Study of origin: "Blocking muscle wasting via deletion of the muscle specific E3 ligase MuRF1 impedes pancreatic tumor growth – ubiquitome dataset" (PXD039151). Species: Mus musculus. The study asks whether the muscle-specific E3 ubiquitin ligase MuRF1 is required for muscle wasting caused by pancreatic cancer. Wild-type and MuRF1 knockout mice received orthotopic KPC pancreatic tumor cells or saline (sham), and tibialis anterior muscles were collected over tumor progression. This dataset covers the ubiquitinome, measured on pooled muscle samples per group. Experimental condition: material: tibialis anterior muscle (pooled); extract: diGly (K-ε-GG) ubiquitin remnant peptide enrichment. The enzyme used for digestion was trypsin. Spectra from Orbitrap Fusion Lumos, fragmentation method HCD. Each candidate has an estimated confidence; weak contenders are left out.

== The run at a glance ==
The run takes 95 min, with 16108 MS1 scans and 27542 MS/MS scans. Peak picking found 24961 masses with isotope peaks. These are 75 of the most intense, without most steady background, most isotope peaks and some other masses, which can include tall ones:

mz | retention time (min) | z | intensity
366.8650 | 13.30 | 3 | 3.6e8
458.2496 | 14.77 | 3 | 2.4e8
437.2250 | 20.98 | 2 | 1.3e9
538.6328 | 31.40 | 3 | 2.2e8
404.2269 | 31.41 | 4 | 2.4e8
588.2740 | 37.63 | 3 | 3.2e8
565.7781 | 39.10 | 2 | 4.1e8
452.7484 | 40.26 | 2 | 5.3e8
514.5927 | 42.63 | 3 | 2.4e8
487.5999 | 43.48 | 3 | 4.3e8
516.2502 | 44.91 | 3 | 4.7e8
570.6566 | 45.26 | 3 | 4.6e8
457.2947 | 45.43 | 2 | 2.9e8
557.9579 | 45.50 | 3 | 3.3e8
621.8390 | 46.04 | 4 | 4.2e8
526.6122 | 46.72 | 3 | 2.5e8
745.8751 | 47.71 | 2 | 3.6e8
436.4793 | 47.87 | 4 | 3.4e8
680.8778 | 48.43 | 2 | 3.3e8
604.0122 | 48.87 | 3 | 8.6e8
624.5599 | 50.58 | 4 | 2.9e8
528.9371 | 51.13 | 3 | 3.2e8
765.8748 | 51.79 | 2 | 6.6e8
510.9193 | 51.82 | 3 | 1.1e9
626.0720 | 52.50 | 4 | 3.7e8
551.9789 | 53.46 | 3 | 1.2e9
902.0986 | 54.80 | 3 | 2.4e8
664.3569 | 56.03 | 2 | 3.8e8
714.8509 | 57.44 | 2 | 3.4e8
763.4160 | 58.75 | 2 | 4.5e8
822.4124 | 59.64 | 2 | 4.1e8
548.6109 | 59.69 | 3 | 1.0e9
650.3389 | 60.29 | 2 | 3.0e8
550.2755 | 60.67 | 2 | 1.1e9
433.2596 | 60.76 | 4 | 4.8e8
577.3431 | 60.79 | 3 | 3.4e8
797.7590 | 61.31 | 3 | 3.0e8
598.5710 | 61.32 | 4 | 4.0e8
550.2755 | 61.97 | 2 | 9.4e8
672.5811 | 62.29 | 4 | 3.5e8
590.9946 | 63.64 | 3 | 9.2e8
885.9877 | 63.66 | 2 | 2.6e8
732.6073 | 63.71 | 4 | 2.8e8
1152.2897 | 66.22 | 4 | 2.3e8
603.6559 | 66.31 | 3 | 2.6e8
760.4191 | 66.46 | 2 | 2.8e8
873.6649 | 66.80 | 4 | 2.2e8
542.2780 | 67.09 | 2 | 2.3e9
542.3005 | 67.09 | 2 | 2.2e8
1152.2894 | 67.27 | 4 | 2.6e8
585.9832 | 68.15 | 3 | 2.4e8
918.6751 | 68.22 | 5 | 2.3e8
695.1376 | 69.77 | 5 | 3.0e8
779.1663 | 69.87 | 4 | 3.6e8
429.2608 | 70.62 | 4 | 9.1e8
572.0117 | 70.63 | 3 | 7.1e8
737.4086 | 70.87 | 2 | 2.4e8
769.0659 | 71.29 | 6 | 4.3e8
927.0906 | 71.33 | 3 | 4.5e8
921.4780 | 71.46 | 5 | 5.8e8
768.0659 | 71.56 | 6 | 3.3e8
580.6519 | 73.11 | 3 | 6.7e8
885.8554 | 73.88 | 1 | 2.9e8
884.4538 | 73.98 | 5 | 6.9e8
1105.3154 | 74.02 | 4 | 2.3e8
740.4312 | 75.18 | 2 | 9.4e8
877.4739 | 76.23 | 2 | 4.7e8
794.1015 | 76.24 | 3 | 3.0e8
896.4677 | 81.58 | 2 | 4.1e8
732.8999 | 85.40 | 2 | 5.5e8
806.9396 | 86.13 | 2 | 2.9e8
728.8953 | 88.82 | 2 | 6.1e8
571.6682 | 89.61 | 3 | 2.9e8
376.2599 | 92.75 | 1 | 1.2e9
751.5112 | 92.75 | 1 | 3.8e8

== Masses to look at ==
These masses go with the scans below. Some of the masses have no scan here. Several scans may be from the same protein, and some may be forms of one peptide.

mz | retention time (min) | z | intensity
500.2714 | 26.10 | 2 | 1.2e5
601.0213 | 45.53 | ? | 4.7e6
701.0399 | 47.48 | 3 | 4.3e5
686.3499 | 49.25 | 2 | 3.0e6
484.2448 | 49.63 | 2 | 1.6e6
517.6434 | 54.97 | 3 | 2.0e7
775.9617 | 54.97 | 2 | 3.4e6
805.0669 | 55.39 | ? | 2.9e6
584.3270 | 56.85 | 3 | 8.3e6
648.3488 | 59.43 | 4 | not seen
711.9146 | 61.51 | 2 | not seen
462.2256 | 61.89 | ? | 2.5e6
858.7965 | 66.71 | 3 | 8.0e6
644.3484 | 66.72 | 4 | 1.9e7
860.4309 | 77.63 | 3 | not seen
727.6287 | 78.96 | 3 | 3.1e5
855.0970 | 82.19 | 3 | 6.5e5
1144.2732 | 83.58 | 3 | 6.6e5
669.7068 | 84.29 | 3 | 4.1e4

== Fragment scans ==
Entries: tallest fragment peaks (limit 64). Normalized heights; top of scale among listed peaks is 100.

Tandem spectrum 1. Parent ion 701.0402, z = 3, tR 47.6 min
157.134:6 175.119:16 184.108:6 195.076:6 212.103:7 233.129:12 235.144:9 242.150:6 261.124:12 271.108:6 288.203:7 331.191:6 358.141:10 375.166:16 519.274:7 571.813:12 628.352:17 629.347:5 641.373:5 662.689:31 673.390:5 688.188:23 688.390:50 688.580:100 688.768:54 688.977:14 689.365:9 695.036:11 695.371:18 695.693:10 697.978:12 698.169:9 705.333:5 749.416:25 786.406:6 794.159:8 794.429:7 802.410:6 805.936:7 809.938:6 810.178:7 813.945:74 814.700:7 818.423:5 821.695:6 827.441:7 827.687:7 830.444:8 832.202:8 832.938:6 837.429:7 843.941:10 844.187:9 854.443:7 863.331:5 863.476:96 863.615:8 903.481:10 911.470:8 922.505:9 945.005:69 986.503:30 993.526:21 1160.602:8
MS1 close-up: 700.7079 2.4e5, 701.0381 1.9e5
Peptide call: NPYVEK[+114.0429]LRPALGEC[+57.0215]LAR with an M+1 precursor
P(correct): 0.99
Lower-ranked matches: none found
Peak assignments: 175.12: y1; 184.11: a2; 195.08: b2-NH3; 212.10: b2; 233.13: PY-CO internal; 242.15: ALG internal; 261.12: PY internal; 358.14: b3-NH3; 375.17: b3; 519.27: y4; 571.81: y10^2; 628.35: y11^2; 641.37: EK[+114.0429]LR internal; 662.69: y16^3; 695.04: precursor-NH3^3; 695.37: precursor-NH3^3 13C; 705.33: y6; 749.42: y12^2; 813.95: y13^2; 818.42: y7; 863.48: y14^2; 945.01: y15^2; 986.50: y9; 993.53: y16^2

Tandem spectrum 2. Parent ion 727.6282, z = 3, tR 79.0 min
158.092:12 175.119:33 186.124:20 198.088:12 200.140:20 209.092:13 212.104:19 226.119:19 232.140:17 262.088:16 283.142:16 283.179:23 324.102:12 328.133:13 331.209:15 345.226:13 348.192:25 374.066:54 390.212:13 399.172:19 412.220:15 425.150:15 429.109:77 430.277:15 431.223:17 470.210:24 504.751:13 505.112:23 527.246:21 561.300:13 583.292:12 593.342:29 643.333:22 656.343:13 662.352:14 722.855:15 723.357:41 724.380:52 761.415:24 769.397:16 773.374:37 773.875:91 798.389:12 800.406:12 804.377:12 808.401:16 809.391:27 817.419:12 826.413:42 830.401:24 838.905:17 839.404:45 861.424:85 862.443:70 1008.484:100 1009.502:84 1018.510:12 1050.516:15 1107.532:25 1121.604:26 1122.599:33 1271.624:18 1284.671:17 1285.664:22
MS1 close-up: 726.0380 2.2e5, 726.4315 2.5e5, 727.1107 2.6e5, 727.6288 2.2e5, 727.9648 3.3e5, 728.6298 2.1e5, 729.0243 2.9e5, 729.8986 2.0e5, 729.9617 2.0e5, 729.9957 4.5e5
Peptide call: C[+39.9949]DDMMTC[+57.0215]YLFHMYVGVR
P(correct): 0.70
Lower-ranked matches: something else, probability 0.30
Peak assignments: 158.09: y1-NH3; 175.12: y1; 331.21: y3; 374.07: b3; 425.15: TC[+57.0215]Y internal; 430.28: y4; 431.22: y7^2; 504.75: y8^2; 505.11: b4; 561.30: y9^2; 593.34: y5; 722.86: y11^2; 724.38: y6; 773.37: y12^2; 838.91: y13^2; 861.42: y7; 1121.60: y9; 1122.60: y9 13C; 1284.67: y10; 1285.66: y10 13C

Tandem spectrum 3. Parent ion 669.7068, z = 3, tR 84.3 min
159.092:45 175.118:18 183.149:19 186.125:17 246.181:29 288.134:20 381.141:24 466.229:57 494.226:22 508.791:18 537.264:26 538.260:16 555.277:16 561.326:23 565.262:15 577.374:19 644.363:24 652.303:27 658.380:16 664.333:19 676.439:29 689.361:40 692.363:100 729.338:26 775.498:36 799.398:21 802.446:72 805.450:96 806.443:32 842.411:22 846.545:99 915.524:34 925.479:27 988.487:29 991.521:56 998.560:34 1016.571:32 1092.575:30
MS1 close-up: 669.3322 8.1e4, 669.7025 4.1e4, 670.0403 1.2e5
Peptide call: KPDPPPGLLTWIMSIDVK
P(correct): 0.90
Lower-ranked matches: none found
Peak assignments: 159.09: immonium W; 246.18: y2; 288.13: TW internal; 508.79: b10^2; 561.33: y5; 658.38: b12^2; 689.36: b7; 692.36: y6; 802.45: b8; 805.45: y7; 915.52: b9; 991.52: y8; 998.56: b10-H2O; 1016.57: b10; 1092.58: y9

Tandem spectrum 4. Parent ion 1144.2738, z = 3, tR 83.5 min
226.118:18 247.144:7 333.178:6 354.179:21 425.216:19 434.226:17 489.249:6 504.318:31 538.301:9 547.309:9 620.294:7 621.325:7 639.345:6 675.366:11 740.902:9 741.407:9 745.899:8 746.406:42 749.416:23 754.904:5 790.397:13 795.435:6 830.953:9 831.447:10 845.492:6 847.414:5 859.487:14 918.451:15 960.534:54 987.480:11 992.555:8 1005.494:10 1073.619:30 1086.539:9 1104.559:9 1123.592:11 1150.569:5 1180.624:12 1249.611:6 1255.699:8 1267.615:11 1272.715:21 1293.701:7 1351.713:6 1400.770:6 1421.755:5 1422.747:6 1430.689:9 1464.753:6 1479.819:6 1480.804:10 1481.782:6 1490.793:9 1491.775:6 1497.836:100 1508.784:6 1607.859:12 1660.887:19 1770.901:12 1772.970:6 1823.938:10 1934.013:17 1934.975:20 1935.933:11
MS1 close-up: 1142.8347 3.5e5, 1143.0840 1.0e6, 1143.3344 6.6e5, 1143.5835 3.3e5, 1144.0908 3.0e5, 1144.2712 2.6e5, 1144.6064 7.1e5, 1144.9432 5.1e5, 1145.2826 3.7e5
Peptide call: KLVYPPFFMGLGASVYYPQQAITIAQITGEK
P(correct): 0.99
Lower-ranked matches: none found
Peak assignments: 226.12: PQ internal; 333.18: y3; 354.18: PQQ internal; 425.22: PQQA internal; 434.23: y4; 489.25: PPFF internal; 504.32: b4; 538.30: PQQAI internal; 547.31: y5; 639.35: PQQAIT internal; 675.37: y6; 740.90: y14-NH3^2; 741.41: y14-NH3^2 13C; 745.90: b14-H2O^2; 746.41: y7; 749.42: y14^2; 754.90: b14^2; 795.44: b15-H2O^2; 830.95: y15^2; 845.49: b7; 859.49: y8; 960.53: y9; 992.56: b8; 1073.62: y10; 1123.59: b9; 1180.62: b10; 1255.70: y12-NH3; 1272.72: y12; 1293.70: b11; 1400.77: y13; 1421.76: b13; 1422.75: b13 13C; 1479.82: y14-H2O; 1480.80: y14-NH3; 1490.79: b14-H2O; 1491.78: b14-NH3; 1497.84: y14; 1508.78: b14; 1607.86: b15; 1660.89: y15; 1770.90: b16; 1823.94: y16; 1934.01: b17

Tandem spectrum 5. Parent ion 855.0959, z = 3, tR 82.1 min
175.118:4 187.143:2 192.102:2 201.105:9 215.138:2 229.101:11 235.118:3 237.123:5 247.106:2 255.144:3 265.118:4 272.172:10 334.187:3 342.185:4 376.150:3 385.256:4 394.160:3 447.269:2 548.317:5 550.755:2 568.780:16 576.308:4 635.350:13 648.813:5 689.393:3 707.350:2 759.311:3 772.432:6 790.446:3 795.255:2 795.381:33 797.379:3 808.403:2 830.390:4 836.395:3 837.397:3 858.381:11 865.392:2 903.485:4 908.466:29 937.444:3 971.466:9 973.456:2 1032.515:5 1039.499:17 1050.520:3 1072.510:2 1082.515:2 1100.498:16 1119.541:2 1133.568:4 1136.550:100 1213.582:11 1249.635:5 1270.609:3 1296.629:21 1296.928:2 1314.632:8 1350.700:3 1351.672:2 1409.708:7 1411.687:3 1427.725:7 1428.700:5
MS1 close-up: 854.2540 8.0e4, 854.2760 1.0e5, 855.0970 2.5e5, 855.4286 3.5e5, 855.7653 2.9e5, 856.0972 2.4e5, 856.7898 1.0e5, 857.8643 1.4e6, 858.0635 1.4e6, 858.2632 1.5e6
Peptide call: YTEMPHVIEITLPMLC[+57.0215]SYLPR
P(correct): 0.99
Lower-ranked matches: none found
Peak assignments: 175.12: y1; 187.14: IT-CO internal; 201.11: MP-CO internal; 215.14: IT internal; 229.10: MP internal; 235.12: PH internal; 237.12: a2; 247.11: b2-H2O; 255.14: y2-NH3; 265.12: b2; 272.17: y2; 334.19: PHV internal; 342.19: LPM internal; 376.15: b3-H2O; 385.26: y3; 394.16: b3; 447.27: PHVI internal; 548.32: y4; 550.76: b9^2; 568.78: y9^2; 635.35: y5; 648.81: b11-H2O^2; 689.39: PHVIEI internal; 759.31: b6; 795.38: y6; 830.39: a7; 858.38: b7; 908.47: y7; 971.47: b8; 1039.50: y8; 1072.51: a9; 1082.52: b9-H2O; 1100.50: b9; 1119.54: y9-NH3; 1136.55: y9; 1213.58: b10; 1249.64: y10; 1296.63: b11-H2O; 1314.63: b11; 1350.70: y11; 1409.71: b12-H2O; 1427.73: b12

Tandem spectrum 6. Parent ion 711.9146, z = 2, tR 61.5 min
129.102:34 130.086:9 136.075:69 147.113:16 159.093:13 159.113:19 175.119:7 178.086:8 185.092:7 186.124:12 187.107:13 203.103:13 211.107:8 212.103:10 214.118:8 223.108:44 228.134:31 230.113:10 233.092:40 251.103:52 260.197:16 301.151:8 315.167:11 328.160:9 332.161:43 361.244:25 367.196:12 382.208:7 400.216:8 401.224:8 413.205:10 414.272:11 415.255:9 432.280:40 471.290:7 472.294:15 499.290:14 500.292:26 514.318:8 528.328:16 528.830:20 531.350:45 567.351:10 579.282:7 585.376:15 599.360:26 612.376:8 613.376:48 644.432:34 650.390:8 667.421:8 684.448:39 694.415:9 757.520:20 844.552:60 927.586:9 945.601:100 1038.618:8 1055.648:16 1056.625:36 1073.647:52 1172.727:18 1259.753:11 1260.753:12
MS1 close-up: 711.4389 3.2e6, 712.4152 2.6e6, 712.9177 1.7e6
Peptide call: YSVQTSLIVATLK
P(correct): 0.99
Lower-ranked matches: none found
Peak assignments: 129.10: y1-H2O; 130.09: y1-NH3; 136.08: immonium Y; 147.11: y1; 159.11: SV-CO internal; 187.11: SV internal; 212.10: QT-H2O internal; 223.11: a2; 228.13: VQ internal; 230.11: QT internal; 233.09: b2-H2O; 251.10: b2; 260.20: y2; 315.17: SVQ internal; 332.16: b3-H2O; 361.24: y3; 414.27: y4-H2O; 415.26: y4-NH3; 432.28: y4; 514.32: y5-NH3; 528.33: y10-H2O^2; 528.83: y10-H2O^2 13C; 531.35: y5; 579.28: b5; 644.43: y6; 757.52: y7; 844.55: y8; 927.59: y9-H2O; 945.60: y9; 1055.65: y10-H2O; 1056.63: y10-NH3; 1073.65: y10; 1172.73: y11; 1259.75: y12; 1260.75: y12 13C

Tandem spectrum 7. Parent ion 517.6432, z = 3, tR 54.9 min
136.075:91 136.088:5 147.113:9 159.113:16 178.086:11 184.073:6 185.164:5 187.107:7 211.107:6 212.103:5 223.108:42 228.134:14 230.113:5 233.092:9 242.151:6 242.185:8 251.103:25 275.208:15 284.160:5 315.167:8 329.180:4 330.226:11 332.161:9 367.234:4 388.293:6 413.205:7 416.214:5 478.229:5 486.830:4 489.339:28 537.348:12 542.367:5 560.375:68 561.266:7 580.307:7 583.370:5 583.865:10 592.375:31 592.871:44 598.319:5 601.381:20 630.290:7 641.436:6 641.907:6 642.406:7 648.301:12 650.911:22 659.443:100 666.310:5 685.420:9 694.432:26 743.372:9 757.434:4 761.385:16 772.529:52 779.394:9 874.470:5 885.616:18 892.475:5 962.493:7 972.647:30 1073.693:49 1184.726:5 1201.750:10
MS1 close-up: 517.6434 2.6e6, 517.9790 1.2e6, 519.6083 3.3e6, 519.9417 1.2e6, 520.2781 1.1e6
Against scan 6, the neutral mass is about 128.09 Da heavier. Shared peaks include scan 6's b2 and y1. Moved by the same mass: that scan's y2 to 388.29 (y3 here), y3 to 489.34 (y4 here), y4 to 560.38 (y5 here), y5 to 659.44 (y6 here), y6 to 772.53 (y7 here).
Peptide call: YSVQTSLIVATLKK
P(correct): 0.99
Lower-ranked matches: none found
Peak assignments: 136.08: immonium Y; 147.11: y1; 159.11: SV-CO internal; 187.11: SV internal; 212.10: QT-H2O internal; 223.11: a2; 228.13: VQ internal; 230.11: QT internal; 233.09: b2-H2O; 242.19: LK internal; 251.10: b2; 275.21: y2; 315.17: SVQ internal; 329.18: VQT internal; 330.23: y6^2; 332.16: b3-H2O; 388.29: y3; 416.21: SVQT internal; 478.23: b4; 486.83: y9^2; 489.34: y4; 537.35: y10^2; 542.37: y5-H2O; 560.38: y5; 561.27: b5-H2O; 592.38: y11-H2O^2; 592.87: y11-NH3^2; 601.38: y11^2; 641.44: y6-H2O; 641.91: y12-H2O^2; 642.41: y12-H2O^2 13C; 648.30: b6-H2O; 650.91: y12^2; 659.44: y6; 666.31: b6; 685.42: y13-H2O^2; 694.43: y13^2; 761.39: b7-H2O; 772.53: y7; 779.39: b7; 874.47: b8-H2O; 885.62: y8; 892.48: b8; 972.65: y9; 1073.69: y10; 1184.73: y11-NH3; 1201.75: y11

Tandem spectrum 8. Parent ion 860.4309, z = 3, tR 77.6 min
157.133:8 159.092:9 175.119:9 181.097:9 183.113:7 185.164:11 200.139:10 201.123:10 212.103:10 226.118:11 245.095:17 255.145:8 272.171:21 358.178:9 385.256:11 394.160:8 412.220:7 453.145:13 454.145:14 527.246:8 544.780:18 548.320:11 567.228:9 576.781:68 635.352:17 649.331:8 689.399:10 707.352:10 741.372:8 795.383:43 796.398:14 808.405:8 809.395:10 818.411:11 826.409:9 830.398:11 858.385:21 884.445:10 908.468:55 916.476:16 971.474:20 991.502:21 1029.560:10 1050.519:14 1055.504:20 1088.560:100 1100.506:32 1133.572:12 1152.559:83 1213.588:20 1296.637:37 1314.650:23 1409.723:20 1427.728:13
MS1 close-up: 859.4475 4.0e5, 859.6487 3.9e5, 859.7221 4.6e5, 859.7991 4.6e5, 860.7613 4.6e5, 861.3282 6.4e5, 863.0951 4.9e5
Relative to scan 5, this peptide measures about 16.00 Da heavier. Recurring here: scan 5's b12, y1, y2, y3, y4, y5, y6 and y7. Moved by the same mass, divided by the ion's charge: that scan's y8 to 1055.50, y9 to 1152.56, y9^2 to 576.78.
Peptide call: YTEMPHVIEITLPM[+15.9949]LC[+57.0215]SYLPR
P(correct): 0.99
Lower-ranked matches: none found
Peak assignments: 175.12: y1; 245.10: PM[+15.9949] internal; 255.15: y2-NH3; 272.17: y2; 358.18: LPM[+15.9949] internal; 385.26: y3; 394.16: b3; 544.78: y9-CH4SO^2; 548.32: y4; 576.78: y9^2; 635.35: y5; 689.40: PHVIEI internal; 795.38: y6; 796.40: y13-NH3^2; 858.39: b7; 908.47: y7; 971.47: b8; 991.50: y8-CH4SO; 1055.50: y8; 1088.56: y9-CH4SO; 1100.51: b9; 1152.56: y9; 1213.59: b10; 1296.64: b11-H2O; 1314.65: b11; 1409.72: b12-H2O; 1427.73: b12

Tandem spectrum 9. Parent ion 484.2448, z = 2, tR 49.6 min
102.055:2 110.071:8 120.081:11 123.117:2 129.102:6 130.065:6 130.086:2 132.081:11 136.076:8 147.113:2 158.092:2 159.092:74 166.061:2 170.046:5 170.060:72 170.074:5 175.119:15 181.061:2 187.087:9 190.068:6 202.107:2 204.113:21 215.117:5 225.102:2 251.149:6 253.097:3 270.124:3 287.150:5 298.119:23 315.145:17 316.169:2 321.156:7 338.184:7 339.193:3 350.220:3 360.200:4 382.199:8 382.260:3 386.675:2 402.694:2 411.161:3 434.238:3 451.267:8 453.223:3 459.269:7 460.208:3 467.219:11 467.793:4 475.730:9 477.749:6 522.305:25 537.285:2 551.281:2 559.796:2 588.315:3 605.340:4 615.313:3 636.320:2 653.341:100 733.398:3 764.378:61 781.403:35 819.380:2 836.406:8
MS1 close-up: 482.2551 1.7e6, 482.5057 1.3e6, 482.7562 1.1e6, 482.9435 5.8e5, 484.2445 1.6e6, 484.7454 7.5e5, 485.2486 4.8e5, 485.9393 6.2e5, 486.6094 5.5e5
Peptide call: WQMALYR
P(correct): 0.99
Lower-ranked matches: none found
Peak assignments: 136.08: immonium Y; 158.09: y1-NH3; 159.09: immonium W; 175.12: y1; 287.15: a2; 298.12: b2-NH3; 315.15: b2; 316.17: MAL internal; 321.16: y2-NH3; 338.18: y2; 434.24: y3-NH3; 451.27: y3; 475.73: precursor-NH3^2; 522.31: y4; 636.32: y5-NH3; 653.34: y5; 764.38: y6-NH3; 781.40: y6

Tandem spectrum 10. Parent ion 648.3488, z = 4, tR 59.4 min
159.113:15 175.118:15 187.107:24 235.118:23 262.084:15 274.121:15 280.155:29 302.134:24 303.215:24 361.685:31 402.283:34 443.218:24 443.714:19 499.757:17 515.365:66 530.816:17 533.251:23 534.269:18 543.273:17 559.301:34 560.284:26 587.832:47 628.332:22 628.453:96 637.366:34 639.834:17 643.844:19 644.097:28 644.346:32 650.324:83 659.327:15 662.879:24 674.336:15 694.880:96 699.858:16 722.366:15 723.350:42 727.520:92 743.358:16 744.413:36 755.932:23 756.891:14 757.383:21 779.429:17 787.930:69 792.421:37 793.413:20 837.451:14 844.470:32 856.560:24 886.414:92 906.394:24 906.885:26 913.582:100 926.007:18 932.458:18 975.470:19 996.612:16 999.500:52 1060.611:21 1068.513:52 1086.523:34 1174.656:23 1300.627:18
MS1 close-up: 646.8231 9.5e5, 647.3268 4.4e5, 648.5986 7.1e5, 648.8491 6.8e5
Peptide call: QTIPHYYLSVDVNM[+15.9949]GEVLLVRK
P(correct): 0.99
Lower-ranked matches: none found
Peak assignments: 159.11: SV-CO internal; 187.11: SV internal; 235.12: PH internal; 262.08: NM[+15.9949] internal; 280.16: b5-H2O^2; 302.13: SVD internal; 303.22: y2; 361.69: b6-H2O^2; 402.28: y3; 443.22: b7-H2O^2; 443.71: b7-NH3^2; 499.76: b8-H2O^2; 515.37: y4; 530.82: y9^2; 543.27: b9-H2O^2; 559.30: b5-H2O; 560.28: b5-NH3; 587.83: y10^2; 628.45: y5; 637.37: y11^2; 643.84: precursor-H2O^4; 644.10: precursor-NH3^4; 644.35: precursor-NH3^4 13C; 650.32: b11-H2O^2; 659.33: b11^2; 662.88: y12-CH4SO^2; 694.88: y12^2; 699.86: b12-H2O^2; 722.37: b6-H2O; 723.35: b6-NH3; 727.52: y6; 744.41: y13^2; 755.93: y14-CH4SO^2; 779.43: y14-NH3^2; 787.93: y14^2; 844.47: y15^2; 856.56: y7; 886.41: b7-NH3; 913.58: y8; 926.01: y16^2; 996.61: y9-CH4SO; 999.50: b8-NH3; 1060.61: y9; 1086.52: b9-NH3; 1174.66: y10; 1300.63: b11-NH3

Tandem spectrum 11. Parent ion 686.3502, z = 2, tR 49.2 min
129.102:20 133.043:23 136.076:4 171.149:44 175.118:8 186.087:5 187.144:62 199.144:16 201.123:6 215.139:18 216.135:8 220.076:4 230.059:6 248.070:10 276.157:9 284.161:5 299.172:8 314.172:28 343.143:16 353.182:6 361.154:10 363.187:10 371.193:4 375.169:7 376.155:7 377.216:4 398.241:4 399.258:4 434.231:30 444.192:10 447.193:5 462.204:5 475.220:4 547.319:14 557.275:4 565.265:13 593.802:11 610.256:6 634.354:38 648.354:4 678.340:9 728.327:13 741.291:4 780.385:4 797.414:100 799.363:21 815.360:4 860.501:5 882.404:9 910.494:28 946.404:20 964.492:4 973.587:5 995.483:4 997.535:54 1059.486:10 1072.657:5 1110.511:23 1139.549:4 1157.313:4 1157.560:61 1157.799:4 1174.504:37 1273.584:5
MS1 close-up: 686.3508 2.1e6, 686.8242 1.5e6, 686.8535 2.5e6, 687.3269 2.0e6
Peptide call: TLC[+57.0215]SIYSLGTTR
P(correct): 0.99
Lower-ranked matches: none found
Peak assignments: 133.04: immonium C(cam); 136.08: immonium Y; 175.12: y1; 187.14: a2; 201.12: SI internal; 215.14: b2; 220.08: C[+57.0215]S-CO internal; 230.06: C[+57.0215]S-H2O internal; 248.07: C[+57.0215]S internal; 343.14: LC[+57.0215]S-H2O internal; 361.15: LC[+57.0215]S internal; 375.17: b3; 377.22: y3; 434.23: y4; 444.19: b4-H2O; 462.20: b4; 547.32: y5; 557.28: b5-H2O; 634.35: y6; 780.39: y7-NH3; 797.41: y7; 910.49: y8; 995.48: b9; 997.54: y9; 1139.55: y10-H2O; 1157.56: y10
Further peaks fit a co-eluting peptide: VVDLM[+15.9949]AYMASKE, charge 2, m/z 686.83; its peaks: 199.14: b2; 276.16: y2; 314.17: b3; 363.19: y3; 565.27: y5; 728.33: y6; 799.36: y7; 946.40: y8; 1059.49: y9; 1174.50: y10; 1273.58: y11

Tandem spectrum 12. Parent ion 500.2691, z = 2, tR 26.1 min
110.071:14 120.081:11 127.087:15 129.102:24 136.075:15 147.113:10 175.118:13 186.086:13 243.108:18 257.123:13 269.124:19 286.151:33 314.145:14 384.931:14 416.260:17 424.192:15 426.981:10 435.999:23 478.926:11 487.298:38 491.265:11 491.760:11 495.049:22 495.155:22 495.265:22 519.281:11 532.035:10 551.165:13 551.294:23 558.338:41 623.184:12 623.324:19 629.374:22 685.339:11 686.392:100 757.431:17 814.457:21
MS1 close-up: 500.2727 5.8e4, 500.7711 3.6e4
Peptide call: GGAGAGAAAGALR
P(correct): 0.99
Lower-ranked matches: none found
Peak assignments: 175.12: y1; 186.09: b3; 243.11: b4; 257.12: GAGA internal; 286.15: a5; 314.15: b5; 416.26: y4; 424.19: b7-H2O; 487.30: y5; 491.27: precursor-H2O^2; 491.76: precursor-NH3^2; 558.34: y6; 629.37: y7; 686.39: y8; 757.43: y9; 814.46: y10

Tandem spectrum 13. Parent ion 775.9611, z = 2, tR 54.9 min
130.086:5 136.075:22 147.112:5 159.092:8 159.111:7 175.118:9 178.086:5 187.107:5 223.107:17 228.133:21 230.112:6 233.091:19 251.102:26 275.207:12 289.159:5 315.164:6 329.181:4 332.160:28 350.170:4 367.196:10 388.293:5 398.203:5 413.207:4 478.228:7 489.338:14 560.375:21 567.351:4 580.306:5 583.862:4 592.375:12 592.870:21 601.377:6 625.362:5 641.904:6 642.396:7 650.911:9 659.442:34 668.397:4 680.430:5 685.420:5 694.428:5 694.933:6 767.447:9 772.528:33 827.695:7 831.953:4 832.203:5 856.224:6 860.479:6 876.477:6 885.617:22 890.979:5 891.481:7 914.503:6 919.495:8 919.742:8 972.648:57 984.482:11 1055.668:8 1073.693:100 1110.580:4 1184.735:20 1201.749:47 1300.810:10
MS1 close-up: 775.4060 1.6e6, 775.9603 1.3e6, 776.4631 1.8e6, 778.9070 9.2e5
The same neutral mass as scan 7, in a different charge state and at about the same time. Shared peaks include scan 7's y7, y8, y9, y10, y11, y11^2, y12^2 and y13^2.
Peptide call: YSVQTSLIVATLKK
P(correct): 0.99
Lower-ranked matches: none found
Peak assignments: 130.09: y1-NH3; 136.08: immonium Y; 147.11: y1; 159.11: SV-CO internal; 187.11: SV internal; 223.11: a2; 228.13: VQ internal; 230.11: QT internal; 233.09: b2-H2O; 251.10: b2; 275.21: y2; 315.16: SVQ internal; 329.18: VQT internal; 332.16: b3-H2O; 350.17: b3; 388.29: y3; 478.23: b4; 489.34: y4; 560.38: y5; 592.38: y11-H2O^2; 592.87: y11-NH3^2; 601.38: y11^2; 641.90: y12-H2O^2; 642.40: y12-NH3^2; 650.91: y12^2; 659.44: y6; 685.42: y13-H2O^2; 694.43: y13^2; 694.93: y13^2 13C; 767.45: precursor-NH3^2; 772.53: y7; 885.62: y8; 972.65: y9; 1073.69: y10; 1201.75: y11; 1300.81: y12

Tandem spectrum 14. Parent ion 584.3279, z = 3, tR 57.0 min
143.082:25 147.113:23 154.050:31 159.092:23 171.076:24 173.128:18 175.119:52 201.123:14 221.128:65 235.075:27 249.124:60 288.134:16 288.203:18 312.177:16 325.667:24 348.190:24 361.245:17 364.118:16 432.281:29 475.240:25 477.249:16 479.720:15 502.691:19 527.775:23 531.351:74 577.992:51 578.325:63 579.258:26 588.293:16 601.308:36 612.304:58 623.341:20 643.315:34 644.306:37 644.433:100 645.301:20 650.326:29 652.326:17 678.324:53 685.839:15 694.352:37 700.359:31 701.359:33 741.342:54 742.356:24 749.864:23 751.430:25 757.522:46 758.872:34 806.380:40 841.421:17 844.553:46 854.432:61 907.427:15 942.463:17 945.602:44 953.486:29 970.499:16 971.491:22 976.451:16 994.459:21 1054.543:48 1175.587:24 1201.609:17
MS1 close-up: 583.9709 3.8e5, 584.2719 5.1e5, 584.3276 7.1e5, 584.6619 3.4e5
Against scan 6, the neutral mass is about 328.15 Da heavier. Shared peaks include that scan's y1, y3, y4, y5, y6, y7, y8 and y9. Moved by the same mass: that scan's b2 to 579.26 (b5 here), b5 to 907.43 (b8 here).
Peptide call: GDRYSVQTSLIVATLK
P(correct): 0.99
Lower-ranked matches: none found
Peak assignments: 147.11: y1; 361.25: y3; 432.28: y4; 531.35: y5; 578.33: precursor-H2O^3; 579.26: b5; 644.43: y6; 650.33: a6; 678.32: b6; 757.52: y7; 806.38: b7; 844.55: y8; 907.43: b8; 945.60: y9; 976.45: b9-H2O; 994.46: b9

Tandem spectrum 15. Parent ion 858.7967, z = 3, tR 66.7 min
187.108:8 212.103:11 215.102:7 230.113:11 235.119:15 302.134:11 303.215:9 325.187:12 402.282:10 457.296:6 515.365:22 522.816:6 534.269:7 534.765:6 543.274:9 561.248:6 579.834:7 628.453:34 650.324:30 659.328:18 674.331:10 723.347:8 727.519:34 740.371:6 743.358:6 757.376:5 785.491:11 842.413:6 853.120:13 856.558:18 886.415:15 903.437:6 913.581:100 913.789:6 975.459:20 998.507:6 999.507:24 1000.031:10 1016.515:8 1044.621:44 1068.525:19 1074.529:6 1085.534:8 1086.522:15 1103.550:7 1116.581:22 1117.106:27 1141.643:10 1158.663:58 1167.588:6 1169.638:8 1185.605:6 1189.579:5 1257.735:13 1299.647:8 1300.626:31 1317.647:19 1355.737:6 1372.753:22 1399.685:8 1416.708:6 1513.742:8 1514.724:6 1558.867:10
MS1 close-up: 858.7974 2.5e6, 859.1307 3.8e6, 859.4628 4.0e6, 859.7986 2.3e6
Relative to scan 10, this peptide measures about 16.00 Da lighter. Shared peaks include scan 10's b11^2, y2, y3, y4, y5, y6, y7 and y8. Moved by the same mass, divided by the ion's charge: that scan's y9 to 1044.62, y9^2 to 522.82, y10 to 1158.66, y10^2 to 579.83.
Peptide call: QTIPHYYLSVDVNMGEVLLVRK
P(correct): 0.99
Lower-ranked matches: none found
Peak assignments: 187.11: SV internal; 212.10: b2-H2O; 215.10: VD internal; 230.11: b2; 235.12: PH internal; 302.13: SVD internal; 303.22: y2; 325.19: b3-H2O; 402.28: y3; 457.30: y8^2; 515.37: y4; 522.82: y9^2; 543.27: b9-H2O^2; 561.25: PHYY internal; 579.83: y10^2; 628.45: y5; 650.32: b11-H2O^2; 659.33: b11^2; 674.33: PHYYL internal; 723.35: b6-NH3; 727.52: y6; 740.37: b6; 757.38: b13-NH3^2; 853.12: precursor-NH3^3; 856.56: y7; 886.42: b7-NH3; 903.44: b7; 913.58: y8; 998.51: b8-H2O; 999.51: b8-NH3; 1016.52: b8; 1044.62: y9; 1085.53: b9-H2O; 1086.52: b9-NH3; 1103.55: b9; 1116.58: y19^2; 1141.64: y10-NH3; 1158.66: y10; 1185.61: b10-NH3; 1257.74: y11; 1299.65: b11-H2O; 1300.63: b11-NH3; 1317.65: b11; 1355.74: y12-NH3; 1372.75: y12; 1399.69: b12-NH3; 1416.71: b12; 1513.74: b13-NH3; 1558.87: y14

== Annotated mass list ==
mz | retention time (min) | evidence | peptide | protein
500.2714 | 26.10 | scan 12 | GGAGAGAAAGALR | Ryr1
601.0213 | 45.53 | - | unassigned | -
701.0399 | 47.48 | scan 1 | NPYVEK[+114.0429]LRPALGEC[+57.0215]LAR with an M+1 precursor | Ryr1
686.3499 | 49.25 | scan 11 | TLC[+57.0215]SIYSLGTTR | Ryr1
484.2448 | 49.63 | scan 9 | WQMALYR | Ryr1
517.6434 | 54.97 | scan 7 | YSVQTSLIVATLKK | Ryr1
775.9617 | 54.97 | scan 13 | YSVQTSLIVATLKK | Ryr1
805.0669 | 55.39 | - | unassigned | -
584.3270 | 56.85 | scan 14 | GDRYSVQTSLIVATLK | Ryr1
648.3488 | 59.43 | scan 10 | QTIPHYYLSVDVNM[+15.9949]GEVLLVRK | Dlat
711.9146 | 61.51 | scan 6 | YSVQTSLIVATLK | Ryr1
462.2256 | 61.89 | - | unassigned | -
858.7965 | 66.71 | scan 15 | QTIPHYYLSVDVNMGEVLLVRK | Dlat
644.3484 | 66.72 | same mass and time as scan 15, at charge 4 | QTIPHYYLSVDVNMGEVLLVRK | Dlat
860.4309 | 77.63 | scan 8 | YTEMPHVIEITLPM[+15.9949]LC[+57.0215]SYLPR | Ryr1
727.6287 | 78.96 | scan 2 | C[+39.9949]DDMMTC[+57.0215]YLFHMYVGVR (uncertain) | Ryr1 (or a close relative), if the peptide is right
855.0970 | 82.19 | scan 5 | YTEMPHVIEITLPMLC[+57.0215]SYLPR | Ryr1
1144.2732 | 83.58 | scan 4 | KLVYPPFFMGLGASVYYPQQAITIAQITGEK | Apoo
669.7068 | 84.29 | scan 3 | KPDPPPGLLTWIMSIDVK | Ryr1

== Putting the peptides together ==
- Scans 1, 3, 5, 6, 7, 8, 9, 11, 12, 13 and 14: 9 peptides of Ryanodine receptor 1 (Ryr1, E9PZQ0). These scans cover residues 3169-3197, 3264-3284, 3501-3517, 3572-3578, 4341-4353 and 4755-4772 of its 5035 residues. Scan 2 may belong here too.